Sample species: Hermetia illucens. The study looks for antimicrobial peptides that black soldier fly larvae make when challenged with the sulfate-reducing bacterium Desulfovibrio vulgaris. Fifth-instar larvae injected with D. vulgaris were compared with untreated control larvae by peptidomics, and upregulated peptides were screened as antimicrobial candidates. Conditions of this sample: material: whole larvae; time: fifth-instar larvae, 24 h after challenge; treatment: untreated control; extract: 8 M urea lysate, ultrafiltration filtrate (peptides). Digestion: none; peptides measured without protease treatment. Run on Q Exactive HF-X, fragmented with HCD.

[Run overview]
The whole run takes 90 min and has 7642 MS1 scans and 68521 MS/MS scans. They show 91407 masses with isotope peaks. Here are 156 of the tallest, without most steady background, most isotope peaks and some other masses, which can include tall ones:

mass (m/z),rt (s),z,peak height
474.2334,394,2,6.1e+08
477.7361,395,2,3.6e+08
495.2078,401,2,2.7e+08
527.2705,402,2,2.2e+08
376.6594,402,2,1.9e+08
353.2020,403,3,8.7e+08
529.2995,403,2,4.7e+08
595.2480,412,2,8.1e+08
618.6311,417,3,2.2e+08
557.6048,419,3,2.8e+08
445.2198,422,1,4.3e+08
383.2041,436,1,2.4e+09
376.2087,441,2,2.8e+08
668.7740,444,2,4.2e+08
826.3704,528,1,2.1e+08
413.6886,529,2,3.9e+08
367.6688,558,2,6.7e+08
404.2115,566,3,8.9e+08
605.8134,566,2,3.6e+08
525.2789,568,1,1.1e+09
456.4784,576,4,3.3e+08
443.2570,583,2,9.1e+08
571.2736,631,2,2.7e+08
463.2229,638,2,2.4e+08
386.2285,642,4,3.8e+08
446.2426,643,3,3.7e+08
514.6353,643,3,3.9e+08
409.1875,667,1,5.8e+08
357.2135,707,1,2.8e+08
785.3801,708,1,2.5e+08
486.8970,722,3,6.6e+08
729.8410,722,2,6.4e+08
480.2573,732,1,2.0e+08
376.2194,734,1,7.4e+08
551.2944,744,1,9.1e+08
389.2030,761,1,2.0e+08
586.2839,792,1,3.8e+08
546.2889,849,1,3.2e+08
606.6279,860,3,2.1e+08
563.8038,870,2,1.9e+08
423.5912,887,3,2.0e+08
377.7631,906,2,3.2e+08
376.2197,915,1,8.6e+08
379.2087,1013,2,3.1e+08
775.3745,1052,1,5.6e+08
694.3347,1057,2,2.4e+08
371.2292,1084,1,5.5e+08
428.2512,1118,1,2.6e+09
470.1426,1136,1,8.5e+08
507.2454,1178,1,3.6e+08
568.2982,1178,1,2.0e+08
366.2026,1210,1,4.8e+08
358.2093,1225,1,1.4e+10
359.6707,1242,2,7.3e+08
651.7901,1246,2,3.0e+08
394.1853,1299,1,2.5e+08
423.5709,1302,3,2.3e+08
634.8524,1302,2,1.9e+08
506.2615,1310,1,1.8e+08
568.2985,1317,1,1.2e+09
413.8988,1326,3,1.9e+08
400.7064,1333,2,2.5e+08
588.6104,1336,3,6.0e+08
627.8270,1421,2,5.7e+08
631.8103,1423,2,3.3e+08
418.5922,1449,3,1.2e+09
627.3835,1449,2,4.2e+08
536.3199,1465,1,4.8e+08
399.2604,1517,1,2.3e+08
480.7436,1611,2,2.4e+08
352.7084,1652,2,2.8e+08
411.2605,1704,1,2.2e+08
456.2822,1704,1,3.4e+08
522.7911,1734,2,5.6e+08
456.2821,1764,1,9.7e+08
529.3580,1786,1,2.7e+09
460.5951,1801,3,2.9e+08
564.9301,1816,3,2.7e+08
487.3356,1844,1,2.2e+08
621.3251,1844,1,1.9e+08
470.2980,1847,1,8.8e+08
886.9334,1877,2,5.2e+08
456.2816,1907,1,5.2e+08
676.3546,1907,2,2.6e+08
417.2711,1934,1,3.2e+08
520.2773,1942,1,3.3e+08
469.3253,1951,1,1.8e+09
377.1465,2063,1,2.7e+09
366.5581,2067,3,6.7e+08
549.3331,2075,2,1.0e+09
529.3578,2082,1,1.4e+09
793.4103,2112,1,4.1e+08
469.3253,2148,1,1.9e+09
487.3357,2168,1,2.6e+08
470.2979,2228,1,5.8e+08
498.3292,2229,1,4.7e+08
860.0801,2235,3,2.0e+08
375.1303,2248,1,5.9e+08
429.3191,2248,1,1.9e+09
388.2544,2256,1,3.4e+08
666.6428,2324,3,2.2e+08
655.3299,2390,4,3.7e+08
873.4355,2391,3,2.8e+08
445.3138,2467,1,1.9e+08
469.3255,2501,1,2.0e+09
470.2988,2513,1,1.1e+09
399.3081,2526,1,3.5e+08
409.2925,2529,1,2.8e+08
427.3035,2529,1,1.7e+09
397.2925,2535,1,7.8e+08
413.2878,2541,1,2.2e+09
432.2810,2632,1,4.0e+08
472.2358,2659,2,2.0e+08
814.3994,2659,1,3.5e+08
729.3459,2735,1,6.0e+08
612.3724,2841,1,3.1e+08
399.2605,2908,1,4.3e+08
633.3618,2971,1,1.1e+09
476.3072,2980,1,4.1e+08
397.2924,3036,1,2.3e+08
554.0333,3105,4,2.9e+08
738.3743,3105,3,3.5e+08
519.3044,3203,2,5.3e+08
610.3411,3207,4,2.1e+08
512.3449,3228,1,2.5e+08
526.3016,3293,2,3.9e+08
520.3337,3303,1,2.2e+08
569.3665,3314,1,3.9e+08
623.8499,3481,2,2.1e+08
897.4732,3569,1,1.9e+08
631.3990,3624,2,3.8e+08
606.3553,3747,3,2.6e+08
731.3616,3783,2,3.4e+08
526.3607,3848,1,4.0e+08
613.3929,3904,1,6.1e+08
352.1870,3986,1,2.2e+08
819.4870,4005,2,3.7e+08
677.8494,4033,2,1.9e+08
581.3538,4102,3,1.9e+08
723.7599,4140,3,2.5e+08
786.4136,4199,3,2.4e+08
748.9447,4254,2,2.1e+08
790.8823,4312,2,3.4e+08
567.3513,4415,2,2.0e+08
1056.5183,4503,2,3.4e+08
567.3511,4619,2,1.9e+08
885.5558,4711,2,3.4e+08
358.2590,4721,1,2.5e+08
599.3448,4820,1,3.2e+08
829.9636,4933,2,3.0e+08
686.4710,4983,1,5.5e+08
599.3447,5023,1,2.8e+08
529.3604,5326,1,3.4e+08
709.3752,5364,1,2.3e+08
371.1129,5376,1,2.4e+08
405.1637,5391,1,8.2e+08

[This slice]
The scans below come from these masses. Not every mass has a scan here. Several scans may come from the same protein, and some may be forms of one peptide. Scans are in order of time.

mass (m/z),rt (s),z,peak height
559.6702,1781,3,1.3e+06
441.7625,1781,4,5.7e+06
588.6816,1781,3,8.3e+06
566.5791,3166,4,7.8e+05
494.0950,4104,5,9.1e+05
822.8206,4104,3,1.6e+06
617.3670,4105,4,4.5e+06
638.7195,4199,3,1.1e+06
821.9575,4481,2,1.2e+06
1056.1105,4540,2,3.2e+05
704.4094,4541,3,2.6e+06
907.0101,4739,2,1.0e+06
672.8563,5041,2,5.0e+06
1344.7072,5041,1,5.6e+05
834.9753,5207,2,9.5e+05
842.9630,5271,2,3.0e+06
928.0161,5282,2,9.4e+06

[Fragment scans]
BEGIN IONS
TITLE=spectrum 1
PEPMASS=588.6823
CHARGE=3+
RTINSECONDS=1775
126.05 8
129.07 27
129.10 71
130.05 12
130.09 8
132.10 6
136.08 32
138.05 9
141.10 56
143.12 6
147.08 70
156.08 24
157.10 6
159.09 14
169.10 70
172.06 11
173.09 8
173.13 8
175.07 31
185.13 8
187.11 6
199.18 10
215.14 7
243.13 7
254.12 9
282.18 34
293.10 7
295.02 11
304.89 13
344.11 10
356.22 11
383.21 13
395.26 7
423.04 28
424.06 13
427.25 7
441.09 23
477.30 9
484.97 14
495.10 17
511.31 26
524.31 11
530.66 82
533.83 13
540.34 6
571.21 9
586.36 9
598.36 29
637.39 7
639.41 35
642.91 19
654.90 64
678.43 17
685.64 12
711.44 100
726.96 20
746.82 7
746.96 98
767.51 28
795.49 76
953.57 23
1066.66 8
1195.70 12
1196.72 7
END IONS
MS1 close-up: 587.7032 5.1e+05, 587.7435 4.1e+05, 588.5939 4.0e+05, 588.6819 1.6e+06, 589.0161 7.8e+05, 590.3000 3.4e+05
Candidate: SSPALIELWKKKRAH
How sure: firm
Annotation: 711.44 y11++, 746.96 y12++, 530.66 y13+++, 795.49 y13++, 169.10 int. PA, 147.08 a2+, 654.90 y10++, 141.10 int. PA-CO, 639.41 y5+, 282.18 int. PAL, 175.07 b2+, 598.36 y9++, 767.51 y6+, 511.31 y4+, 156.08 y1+, 953.57 y7+, 159.09 immonium W, 533.83 y8++, 383.21 y3+, 1195.70 y9+, 356.22 int. LIE, 524.31 int. PALIE, 477.30 y7++, 254.12 b3-H2O+, 185.13 int. AL, 1066.66 y8+, 637.39 int. PALIEL, 215.14 int. IE-CO, 243.13 int. IE, 395.26 int. PALI

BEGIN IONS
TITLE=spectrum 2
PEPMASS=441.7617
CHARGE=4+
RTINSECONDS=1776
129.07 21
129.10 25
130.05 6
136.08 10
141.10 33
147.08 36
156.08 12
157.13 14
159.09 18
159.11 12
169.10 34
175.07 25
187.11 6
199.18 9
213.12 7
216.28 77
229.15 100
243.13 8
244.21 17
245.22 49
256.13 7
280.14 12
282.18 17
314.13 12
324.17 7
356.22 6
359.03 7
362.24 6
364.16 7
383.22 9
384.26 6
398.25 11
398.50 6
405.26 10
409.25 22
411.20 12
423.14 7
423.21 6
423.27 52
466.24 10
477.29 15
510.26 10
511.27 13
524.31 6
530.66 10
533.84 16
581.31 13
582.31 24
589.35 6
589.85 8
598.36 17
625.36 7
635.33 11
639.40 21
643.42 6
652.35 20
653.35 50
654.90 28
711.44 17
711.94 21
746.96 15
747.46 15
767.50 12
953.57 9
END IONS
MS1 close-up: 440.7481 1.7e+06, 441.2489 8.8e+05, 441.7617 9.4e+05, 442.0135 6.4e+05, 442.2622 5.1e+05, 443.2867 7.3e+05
Same neutral mass as scan 1, in a different charge state and at about the same time. Shared peaks include that scan's y7+, y7++, y8++, y9++, y10++, y11++, y12++ and y13+++.
Candidate: SSPALIELWKKKRAH
How sure: firm
Annotation: 147.08 a2+, 654.90 y10++, 175.07 b2+, 711.94 y11++ M+1, 639.40 y5+, 159.09 immonium W, 598.36 y9++, 711.44 y11++, 282.18 int. PAL, 533.84 y8++, 747.46 y12++ M+1, 477.29 y7++, 746.96 y12++, 767.50 y6+, 156.08 y1+, 398.25 y13++++, 530.66 y13+++, 383.22 y3+, 953.57 y7+, 589.85 y9-H2O++ M+1, 256.13 int. SPA, 589.35 y9-H2O++, 398.50 y13++++ M+1, 524.31 int. PALIE, 384.26 y6++, 356.22 y8+++

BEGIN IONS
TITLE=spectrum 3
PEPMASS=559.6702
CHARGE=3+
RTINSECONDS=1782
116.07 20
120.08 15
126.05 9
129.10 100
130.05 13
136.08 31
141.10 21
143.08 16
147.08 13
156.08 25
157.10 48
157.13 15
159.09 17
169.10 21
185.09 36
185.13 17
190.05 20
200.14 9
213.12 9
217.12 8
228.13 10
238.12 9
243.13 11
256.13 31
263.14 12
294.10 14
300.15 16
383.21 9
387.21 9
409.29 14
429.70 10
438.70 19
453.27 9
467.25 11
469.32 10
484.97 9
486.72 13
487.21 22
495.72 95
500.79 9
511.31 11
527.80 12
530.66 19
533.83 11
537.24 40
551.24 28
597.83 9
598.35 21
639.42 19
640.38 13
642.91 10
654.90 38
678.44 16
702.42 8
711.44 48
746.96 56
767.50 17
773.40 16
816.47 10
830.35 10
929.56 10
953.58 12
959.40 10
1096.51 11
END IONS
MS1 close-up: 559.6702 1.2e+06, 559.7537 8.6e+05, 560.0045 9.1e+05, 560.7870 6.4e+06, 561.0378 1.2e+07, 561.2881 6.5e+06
Relative to scan 2, the neutral mass is about 87.03 Da lighter. The peaks in common include that scan's y6+, y7+, y8++, y9++, y10++, y11++, y12++ and y13+++.
Candidate: SPALIELWKKKRAH
How sure: firm
Annotation: 746.96 y12++, 711.44 y11++, 157.10 a2+, 654.90 y10++, 185.09 b2+, 256.13 b3+, 156.08 y1+, 598.35 y9++, 530.66 y13+++, 159.09 immonium W, 767.50 y6+, 953.58 y7+, 533.83 y8++, 511.31 y4+, 228.13 a3+, 383.21 y3+, 238.12 b3-H2O+

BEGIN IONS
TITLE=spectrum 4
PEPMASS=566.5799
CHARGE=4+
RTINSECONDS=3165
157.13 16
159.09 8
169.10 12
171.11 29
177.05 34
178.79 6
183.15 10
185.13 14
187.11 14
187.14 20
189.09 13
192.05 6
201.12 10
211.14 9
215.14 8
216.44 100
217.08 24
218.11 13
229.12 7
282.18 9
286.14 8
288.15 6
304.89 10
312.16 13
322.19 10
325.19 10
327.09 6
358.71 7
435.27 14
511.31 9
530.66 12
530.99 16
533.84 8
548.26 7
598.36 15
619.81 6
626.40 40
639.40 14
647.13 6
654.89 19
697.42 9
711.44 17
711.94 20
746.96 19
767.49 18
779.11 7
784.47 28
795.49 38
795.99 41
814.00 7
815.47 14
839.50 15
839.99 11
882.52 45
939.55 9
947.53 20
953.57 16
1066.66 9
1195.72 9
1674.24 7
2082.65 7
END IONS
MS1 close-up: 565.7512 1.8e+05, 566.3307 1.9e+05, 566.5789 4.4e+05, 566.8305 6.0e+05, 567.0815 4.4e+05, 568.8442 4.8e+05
Against scan 1, this peptide measures about 499.27 Da heavier. The peaks in common include scan 1's y8++, y9+, y9++, y10++, y11++, y12++, y13++ and y13+++.
Candidate: GLDTLSSPALIELWKKKRAH
How sure: firm
Annotation: 882.52 y15++, 795.99 y13++ M+1, 795.49 y13++, 171.11 b2+, 711.94 y11++ M+1, 746.96 y12++, 654.89 y10++, 767.49 y6+, 711.44 y11++, 530.99 y13+++ M+1, 953.57 y7+, 598.36 y9++, 639.40 y5+, 530.66 y13+++, 282.18 int. PAL, 1066.66 y8+, 1195.72 y9+, 511.31 y4+, 286.14 b3+, 159.09 immonium W, 533.84 y8++, 288.15 int. LSS

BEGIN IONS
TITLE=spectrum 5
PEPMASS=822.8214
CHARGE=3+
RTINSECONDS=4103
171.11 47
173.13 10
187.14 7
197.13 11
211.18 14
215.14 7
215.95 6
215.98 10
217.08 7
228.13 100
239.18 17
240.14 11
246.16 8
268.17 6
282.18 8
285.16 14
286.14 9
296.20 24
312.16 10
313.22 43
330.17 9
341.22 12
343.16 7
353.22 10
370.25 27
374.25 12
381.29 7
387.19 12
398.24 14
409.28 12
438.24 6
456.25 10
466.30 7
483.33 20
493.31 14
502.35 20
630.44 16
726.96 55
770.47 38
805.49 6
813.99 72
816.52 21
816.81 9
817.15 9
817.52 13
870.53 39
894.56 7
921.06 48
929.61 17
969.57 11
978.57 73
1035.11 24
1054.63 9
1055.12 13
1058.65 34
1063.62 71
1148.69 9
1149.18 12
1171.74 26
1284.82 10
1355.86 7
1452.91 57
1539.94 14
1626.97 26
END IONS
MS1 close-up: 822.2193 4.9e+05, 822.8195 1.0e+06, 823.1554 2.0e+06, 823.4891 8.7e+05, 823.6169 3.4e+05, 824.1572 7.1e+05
Candidate: GLGLGLDTLSSPALIELWKKKRA
How sure: firm
Annotation: 228.13 b3+, 978.57 y17++, 813.99 y14++, 1063.62 y19++, 1452.91 y12+, 726.96 y12++, 921.06 y16++, 171.11 b2+, 313.22 a4+, 870.53 y15++, 770.47 y13++, 1058.65 y8+, 370.25 a5+, 1171.74 y9+, 1626.97 y14+, 1035.11 y18++, 816.52 y6+, 502.35 y4+, 929.61 y7+, 630.44 y5+, 1539.94 y13+, 398.24 b5+, 493.31 b6-H2O+, 1055.12 y19-NH3++, 341.22 b4+, 374.25 y3+, 387.19 int. GLDT, 197.13 int. TL-H2O, 969.57 y17-H2O++, 1284.82 y10+, 312.16 int. LDT-H2O, 817.15 p-NH3+++, 286.14 int. GLD, 1054.63 y19-H2O++, 330.17 int. LDT, 246.16 y2+, 282.18 int. PAL, 1355.86 y11+, 217.08 int. DT, 187.14 int. TL-CO, 343.16 int. SSPA, 215.14 int. TL, 805.49 y14-NH3++

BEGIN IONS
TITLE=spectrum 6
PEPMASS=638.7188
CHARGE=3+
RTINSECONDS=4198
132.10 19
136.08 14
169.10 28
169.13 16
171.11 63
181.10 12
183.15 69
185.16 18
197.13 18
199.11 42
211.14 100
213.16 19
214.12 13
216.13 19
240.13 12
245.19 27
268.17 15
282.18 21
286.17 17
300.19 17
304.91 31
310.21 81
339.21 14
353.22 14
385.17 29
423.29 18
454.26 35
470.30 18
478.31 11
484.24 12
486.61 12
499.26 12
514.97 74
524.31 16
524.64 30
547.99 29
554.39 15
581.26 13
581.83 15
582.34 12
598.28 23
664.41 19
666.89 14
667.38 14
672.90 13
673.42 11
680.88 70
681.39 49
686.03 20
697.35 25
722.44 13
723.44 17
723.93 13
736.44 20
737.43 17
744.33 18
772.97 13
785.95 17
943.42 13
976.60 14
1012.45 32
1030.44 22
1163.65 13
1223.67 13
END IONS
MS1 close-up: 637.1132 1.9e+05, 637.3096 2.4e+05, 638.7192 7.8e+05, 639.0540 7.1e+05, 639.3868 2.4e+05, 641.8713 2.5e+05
Candidate: PTGEVNVSKVIVHPLVLL
How sure: firm
Annotation: 310.21 int. PLV, 680.88 b13++, 171.11 a2+, 199.11 b2+, 385.17 b4+, 245.19 y2+, 697.35 b7+, 598.28 b6+, 132.10 y1+, 423.29 int. PLVL, 785.95 b15++, 554.39 y5+, 581.26 b6-NH3+, 181.10 b2-H2O+, 484.24 b5+

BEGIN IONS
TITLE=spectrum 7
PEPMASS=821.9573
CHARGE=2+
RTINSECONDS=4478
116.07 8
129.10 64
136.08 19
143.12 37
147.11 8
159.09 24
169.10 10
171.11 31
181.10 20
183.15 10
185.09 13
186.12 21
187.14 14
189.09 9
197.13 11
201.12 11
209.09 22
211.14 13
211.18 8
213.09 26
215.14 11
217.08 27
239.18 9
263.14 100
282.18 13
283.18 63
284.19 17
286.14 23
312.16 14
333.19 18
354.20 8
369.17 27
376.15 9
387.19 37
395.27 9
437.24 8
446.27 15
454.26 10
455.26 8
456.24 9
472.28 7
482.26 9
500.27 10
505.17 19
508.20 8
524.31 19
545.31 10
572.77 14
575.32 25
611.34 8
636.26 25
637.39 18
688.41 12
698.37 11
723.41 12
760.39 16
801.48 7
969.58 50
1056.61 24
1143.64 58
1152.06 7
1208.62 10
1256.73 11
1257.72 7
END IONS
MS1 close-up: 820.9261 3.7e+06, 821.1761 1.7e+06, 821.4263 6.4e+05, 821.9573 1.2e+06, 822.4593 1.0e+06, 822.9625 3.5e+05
Relative to scan 4, the neutral mass is about 620.39 Da lighter. Recurring here: scan 4's b2+ and b3+. Shifted by that mass: scan 4's y8+ to 446.27 (y3+ here), y9+ to 575.32 (y4+ here).
Candidate: GLDTLSSPALIELWK
How sure: firm
Annotation: 129.10 y1-H2O+, 1143.64 y10+, 969.58 y8+, 143.12 a2+, 387.19 b4+, 171.11 b2+, 369.17 b4-H2O+, 575.32 y4+, 1056.61 y9+, 159.09 immonium W, 286.14 b3+, 524.31 int. PALIE, 333.19 y2+, 637.39 int. PALIEL, 446.27 y3+, 282.18 int. PAL, 688.41 y5+, 1256.73 y11+, 500.27 b5+, 482.26 b5-H2O+, 395.27 int. PALI, 147.11 y1+, 472.28 a5+, 801.48 y6+

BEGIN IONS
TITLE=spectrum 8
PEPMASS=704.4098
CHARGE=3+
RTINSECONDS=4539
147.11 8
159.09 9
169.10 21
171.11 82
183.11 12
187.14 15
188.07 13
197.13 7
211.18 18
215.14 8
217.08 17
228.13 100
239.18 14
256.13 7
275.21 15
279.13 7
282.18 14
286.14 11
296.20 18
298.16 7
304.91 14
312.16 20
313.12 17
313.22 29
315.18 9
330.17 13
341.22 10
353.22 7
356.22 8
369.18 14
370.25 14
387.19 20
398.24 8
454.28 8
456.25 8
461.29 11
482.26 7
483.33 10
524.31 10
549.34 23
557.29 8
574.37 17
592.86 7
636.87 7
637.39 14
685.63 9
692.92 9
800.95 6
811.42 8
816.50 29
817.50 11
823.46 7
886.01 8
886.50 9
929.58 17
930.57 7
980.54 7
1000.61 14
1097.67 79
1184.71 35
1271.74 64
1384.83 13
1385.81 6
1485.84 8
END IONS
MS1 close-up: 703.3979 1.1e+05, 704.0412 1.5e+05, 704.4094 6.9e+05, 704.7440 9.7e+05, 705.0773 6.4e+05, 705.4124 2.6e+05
Compared with scan 5, the neutral mass is about 355.23 Da lighter. Recurring here: scan 5's b2+, b3+, b4+ and b5+. Moved by the same mass: scan 5's y4+ to 147.11 (y1+ here), y5+ to 275.21 (y2+ here), y6+ to 461.29 (y3+ here), y7+ to 574.37 (y4+ here), y9+ to 816.50 (y6+ here).
Candidate: GLGLGLDTLSSPALIELWKK
How sure: firm
Annotation: 228.13 b3+, 171.11 b2+, 1097.67 y9+, 1271.74 y11+, 1184.71 y10+, 313.22 a4+, 816.50 y6+, 549.34 y9++, 169.10 int. PA, 312.16 int. LDT-H2O, 387.19 int. GLDT, 929.58 y7+, 574.37 y4+, 217.08 int. DT, 187.14 int. TL-CO, 275.21 y2+, 637.39 int. PALIEL, 282.18 int. PAL, 370.25 a5+, 1000.61 y8+, 1384.83 y12+, 330.17 int. LDT, 286.14 int. GLD, 461.29 y3+, 341.22 b4+, 524.31 int. PALIE, 886.50 y16++ M+1, 159.09 immonium W, 315.18 int. WK, 692.92 y12++, 215.14 int. TL, 398.24 b5+, 147.11 y1+, 356.22 int. LIE, 886.01 y16++, 256.13 int. SPA, 197.13 int. TL-H2O, 592.86 y10++, 800.95 y14++

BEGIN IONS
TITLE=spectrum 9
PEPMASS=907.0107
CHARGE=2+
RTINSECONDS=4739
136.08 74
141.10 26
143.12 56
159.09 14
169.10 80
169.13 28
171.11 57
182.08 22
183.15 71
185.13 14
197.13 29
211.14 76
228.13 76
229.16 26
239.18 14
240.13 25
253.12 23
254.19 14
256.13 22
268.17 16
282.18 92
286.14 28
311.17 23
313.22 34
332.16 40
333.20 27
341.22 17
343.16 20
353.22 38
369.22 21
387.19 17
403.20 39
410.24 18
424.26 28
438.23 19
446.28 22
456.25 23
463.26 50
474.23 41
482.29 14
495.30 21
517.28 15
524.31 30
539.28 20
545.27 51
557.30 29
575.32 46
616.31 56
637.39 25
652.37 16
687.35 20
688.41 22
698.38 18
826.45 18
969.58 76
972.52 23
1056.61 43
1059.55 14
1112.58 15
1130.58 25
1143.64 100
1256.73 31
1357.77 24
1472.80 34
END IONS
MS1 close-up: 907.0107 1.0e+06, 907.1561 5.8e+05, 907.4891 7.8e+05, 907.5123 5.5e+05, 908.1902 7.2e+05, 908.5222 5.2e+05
Relative to scan 7, the neutral mass is about 170.11 Da heavier. Recurring here: scan 7's b2+, y2+, y4+, y5+, y8+, y9+, y10+ and y11+. Shifted by that mass: scan 7's b3+ to 456.25 (b5+ here), b4+ to 557.30 (b6+ here).
Candidate: GLGLDTLSSPALIELWK
How sure: firm
Annotation: 1143.64 y10+, 282.18 int. PAL, 228.13 b3+, 969.58 y8+, 171.11 b2+, 143.12 a2+, 575.32 y4+, 1056.61 y9+, 313.22 a4+, 1472.80 y13+, 1256.73 y11+, 524.31 int. PALIE, 557.30 b6+, 286.14 int. GLD, 333.20 y2+, 637.39 int. PALIEL, 1357.77 y12+, 456.25 b5+, 688.41 y5+, 256.13 int. SPA, 343.16 int. SSPA, 539.28 b6-H2O+, 341.22 b4+, 387.19 int. GLDT, 652.37 b7-H2O+, 159.09 immonium W

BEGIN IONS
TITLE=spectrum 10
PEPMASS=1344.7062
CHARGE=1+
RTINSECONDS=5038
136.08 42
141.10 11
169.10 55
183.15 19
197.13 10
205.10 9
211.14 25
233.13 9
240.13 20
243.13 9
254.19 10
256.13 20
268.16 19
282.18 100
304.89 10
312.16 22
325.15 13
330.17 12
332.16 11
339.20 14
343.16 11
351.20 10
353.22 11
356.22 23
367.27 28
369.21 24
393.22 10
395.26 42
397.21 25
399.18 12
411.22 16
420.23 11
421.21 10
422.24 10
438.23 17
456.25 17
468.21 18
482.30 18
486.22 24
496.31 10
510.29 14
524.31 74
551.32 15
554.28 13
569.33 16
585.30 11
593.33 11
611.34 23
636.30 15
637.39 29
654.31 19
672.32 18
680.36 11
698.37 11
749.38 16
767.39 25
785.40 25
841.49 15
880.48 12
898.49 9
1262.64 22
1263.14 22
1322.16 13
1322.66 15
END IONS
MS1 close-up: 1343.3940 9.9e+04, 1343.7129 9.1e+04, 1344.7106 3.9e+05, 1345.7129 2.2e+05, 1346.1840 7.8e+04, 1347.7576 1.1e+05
Candidate: DTLSSPALIELW
How sure: good
Annotation: 767.39 b8-H2O+, 785.40 b8+, 654.31 b7-H2O+, 672.32 b7+, 841.49 y7+, 330.17 b3+, 880.48 b9-H2O+, 205.10 y1+, 898.49 b9+

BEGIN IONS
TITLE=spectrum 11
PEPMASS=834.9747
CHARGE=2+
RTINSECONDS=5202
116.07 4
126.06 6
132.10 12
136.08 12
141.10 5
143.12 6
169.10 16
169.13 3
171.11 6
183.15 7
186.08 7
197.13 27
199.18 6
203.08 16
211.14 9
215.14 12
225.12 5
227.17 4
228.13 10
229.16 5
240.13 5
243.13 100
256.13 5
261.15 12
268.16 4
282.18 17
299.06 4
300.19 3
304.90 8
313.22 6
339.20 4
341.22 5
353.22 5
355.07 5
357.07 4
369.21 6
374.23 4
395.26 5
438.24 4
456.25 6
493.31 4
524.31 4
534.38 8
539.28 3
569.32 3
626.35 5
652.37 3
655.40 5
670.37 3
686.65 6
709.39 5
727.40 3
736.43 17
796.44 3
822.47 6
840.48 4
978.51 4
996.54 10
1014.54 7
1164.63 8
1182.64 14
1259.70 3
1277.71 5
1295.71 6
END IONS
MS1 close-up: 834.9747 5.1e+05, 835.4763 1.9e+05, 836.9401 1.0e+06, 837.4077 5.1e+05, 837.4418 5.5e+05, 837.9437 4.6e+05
Relative to scan 8, this peptide measures about 442.27 Da lighter. The peaks in common include scan 8's b2+, b3+ and b4+. Moved by the same mass: scan 8's y4+ to 132.10 (y1+ here), y6+ to 374.23 (y3+ here), y9+ to 655.40 (y6+ here).
Candidate: GLGLGLDTLSSPALIEL
How sure: firm
Annotation: 243.13 y2-H2O+, 197.13 int. TL-H2O, 282.18 int. PAL, 169.10 int. PA, 1182.64 b13+, 215.14 int. TL, 261.15 y2+, 132.10 y1+, 228.13 b3+, 996.54 b11-H2O+, 1164.63 b13-H2O+, 1014.54 b11+, 313.22 a4+, 822.47 b9-H2O+, 143.12 a2+, 369.21 int. SPAL, 171.11 b2+, 1295.71 b14+, 199.18 int. LI-CO, 141.10 int. PA-CO, 1277.71 b14-H2O+, 341.22 b4+, 709.39 b8-H2O+, 655.40 y6+, 395.26 int. PALI, 256.13 int. SPA, 626.35 b7+, 227.17 int. LI, 524.31 int. PALIE, 493.31 b6-H2O+, 374.23 y3+, 840.48 b9+, 727.40 b8+

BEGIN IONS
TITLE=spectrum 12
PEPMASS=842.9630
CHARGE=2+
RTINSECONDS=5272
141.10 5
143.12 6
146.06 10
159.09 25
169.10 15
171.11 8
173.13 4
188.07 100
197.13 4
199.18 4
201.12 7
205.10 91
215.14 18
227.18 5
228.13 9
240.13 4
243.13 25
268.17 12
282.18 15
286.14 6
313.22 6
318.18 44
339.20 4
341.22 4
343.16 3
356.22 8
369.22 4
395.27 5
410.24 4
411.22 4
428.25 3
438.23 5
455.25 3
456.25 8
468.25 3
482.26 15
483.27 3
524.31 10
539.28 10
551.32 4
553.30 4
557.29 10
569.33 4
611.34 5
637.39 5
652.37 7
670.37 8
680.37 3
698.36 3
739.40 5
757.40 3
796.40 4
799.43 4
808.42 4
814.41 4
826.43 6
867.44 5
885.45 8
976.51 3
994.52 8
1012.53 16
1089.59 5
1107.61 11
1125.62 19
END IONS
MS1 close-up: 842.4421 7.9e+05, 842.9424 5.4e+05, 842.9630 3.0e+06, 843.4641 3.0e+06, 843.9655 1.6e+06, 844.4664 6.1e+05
Relative to scan 9, this peptide measures about 128.10 Da lighter. Shared peaks include scan 9's b2+, b3+, b4+, b5+ and b6+. Shifted by that mass: that scan's y2+ to 205.10 (y1+ here).
Candidate: GLGLDTLSSPALIELW
How sure: firm
Annotation: 205.10 y1+, 318.18 y2+, 243.13 int. IE, 159.09 immonium W, 1125.62 b12+, 215.14 int. TL, 1012.53 b11+, 169.10 int. PA, 282.18 int. PAL, 1107.61 b12-H2O+, 524.31 int. PALIE, 539.28 b6-H2O+, 557.29 b6+, 228.13 b3+, 356.22 int. LIE, 670.37 b7+, 994.52 b11-H2O+, 171.11 b2+, 456.25 b5+, 652.37 b7-H2O+, 201.12 int. LS, 826.43 b9-H2O+, 313.22 a4+, 143.12 a2+, 286.14 int. GLD, 227.18 int. LI, 395.27 int. PALI, 141.10 int. PA-CO, 637.39 int. PALIEL, 739.40 b8-H2O+, 199.18 int. LI-CO, 197.13 int. TL-H2O, 341.22 b4+, 173.13 int. LS-CO, 757.40 b8+, 343.16 int. SSPA, 428.25 a5+

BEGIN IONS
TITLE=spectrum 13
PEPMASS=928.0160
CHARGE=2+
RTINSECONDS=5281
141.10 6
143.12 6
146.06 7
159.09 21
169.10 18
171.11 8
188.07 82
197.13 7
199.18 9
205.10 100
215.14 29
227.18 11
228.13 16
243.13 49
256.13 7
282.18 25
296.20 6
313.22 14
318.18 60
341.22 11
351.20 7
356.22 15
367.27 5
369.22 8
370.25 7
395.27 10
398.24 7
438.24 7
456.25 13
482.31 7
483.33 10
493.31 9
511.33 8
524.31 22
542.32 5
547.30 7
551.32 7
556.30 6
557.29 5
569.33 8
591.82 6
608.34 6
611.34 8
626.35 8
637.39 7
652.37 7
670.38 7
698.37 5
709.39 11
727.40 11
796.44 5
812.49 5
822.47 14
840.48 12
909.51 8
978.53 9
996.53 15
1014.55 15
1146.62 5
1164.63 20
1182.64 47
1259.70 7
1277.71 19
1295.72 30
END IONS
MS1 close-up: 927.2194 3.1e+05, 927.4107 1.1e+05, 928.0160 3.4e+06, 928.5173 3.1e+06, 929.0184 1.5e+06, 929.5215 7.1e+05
Against scan 12, this peptide measures about 170.11 Da heavier. Shared peaks include scan 12's b2+, b3+, b4+, y1+ and y2+. Shifted by that mass: that scan's b5+ to 626.35 (b7+ here), b6+ to 727.40 (b8+ here), b7+ to 840.48 (b9+ here), b11+ to 1182.64 (b13+ here), b12+ to 1295.72 (b14+ here).
Candidate: GLGLGLDTLSSPALIELW
How sure: firm
Annotation: 205.10 y1+, 318.18 y2+, 243.13 int. IE, 1182.64 b13+, 1295.72 b14+, 215.14 int. TL, 282.18 int. PAL, 524.31 int. PALIE, 159.09 immonium W, 1164.63 b13-H2O+, 1277.71 b14-H2O+, 169.10 int. PA, 228.13 b3+, 1014.55 b11+, 996.53 b11-H2O+, 356.22 int. LIE, 313.22 a4+, 822.47 b9-H2O+, 840.48 b9+, 341.22 b4+, 227.18 int. LI, 709.39 b8-H2O+, 727.40 b8+, 483.33 a6+, 395.27 int. PALI, 199.18 int. LI-CO, 493.31 b6-H2O+, 626.35 b7+, 171.11 b2+, 909.51 b10-H2O+, 369.22 int. SPAL, 511.33 b6+, 197.13 int. TL-H2O, 370.25 a5+, 637.39 int. PALIEL, 398.24 b5+, 256.13 int. SPA, 143.12 a2+, 141.10 int. PA-CO, 608.34 b7-H2O+, 812.49 a9+

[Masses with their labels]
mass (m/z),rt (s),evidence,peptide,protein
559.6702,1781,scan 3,SPALIELWKKKRAH,Uncharacterized protein (A0A7R8YPL2)
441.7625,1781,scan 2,SSPALIELWKKKRAH,Uncharacterized protein (A0A7R8YPL2)
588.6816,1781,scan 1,SSPALIELWKKKRAH,Uncharacterized protein (A0A7R8YPL2)
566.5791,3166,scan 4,GLDTLSSPALIELWKKKRAH,Uncharacterized protein (A0A7R8YPL2)
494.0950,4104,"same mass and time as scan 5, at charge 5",GLGLGLDTLSSPALIELWKKKRA,Uncharacterized protein (A0A7R8YPL2)
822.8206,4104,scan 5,GLGLGLDTLSSPALIELWKKKRA,Uncharacterized protein (A0A7R8YPL2)
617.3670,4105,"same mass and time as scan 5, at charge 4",GLGLGLDTLSSPALIELWKKKRA,Uncharacterized protein (A0A7R8YPL2)
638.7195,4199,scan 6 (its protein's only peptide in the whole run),PTGEVNVSKVIVHPLVLL,26S proteasome non-ATPase regulatory subunit 7 (A0A7R8UWI2) (rests on one peptide)
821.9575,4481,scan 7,GLDTLSSPALIELWK,Uncharacterized protein (A0A7R8YPL2)
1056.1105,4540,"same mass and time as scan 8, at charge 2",GLGLGLDTLSSPALIELWKK,Uncharacterized protein (A0A7R8YPL2)
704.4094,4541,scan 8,GLGLGLDTLSSPALIELWKK,Uncharacterized protein (A0A7R8YPL2)
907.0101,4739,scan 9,GLGLDTLSSPALIELWK,Uncharacterized protein (A0A7R8YPL2)
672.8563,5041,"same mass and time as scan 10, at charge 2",DTLSSPALIELW,Uncharacterized protein (A0A7R8YPL2)
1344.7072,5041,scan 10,DTLSSPALIELW,Uncharacterized protein (A0A7R8YPL2)
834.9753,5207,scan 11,GLGLGLDTLSSPALIEL,Uncharacterized protein (A0A7R8YPL2)
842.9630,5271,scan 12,GLGLDTLSSPALIELW,Uncharacterized protein (A0A7R8YPL2)
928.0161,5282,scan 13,GLGLGLDTLSSPALIELW,Uncharacterized protein (A0A7R8YPL2)

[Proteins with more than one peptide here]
- Scans 1, 2, 3, 4, 5, 7, 8, 9, 10, 11, 12 and 13: 11 peptides of Uncharacterized protein (HERILL_LOCUS3992, A0A7R8YPL2). These scans cover residues 84-107 of its 107 residues.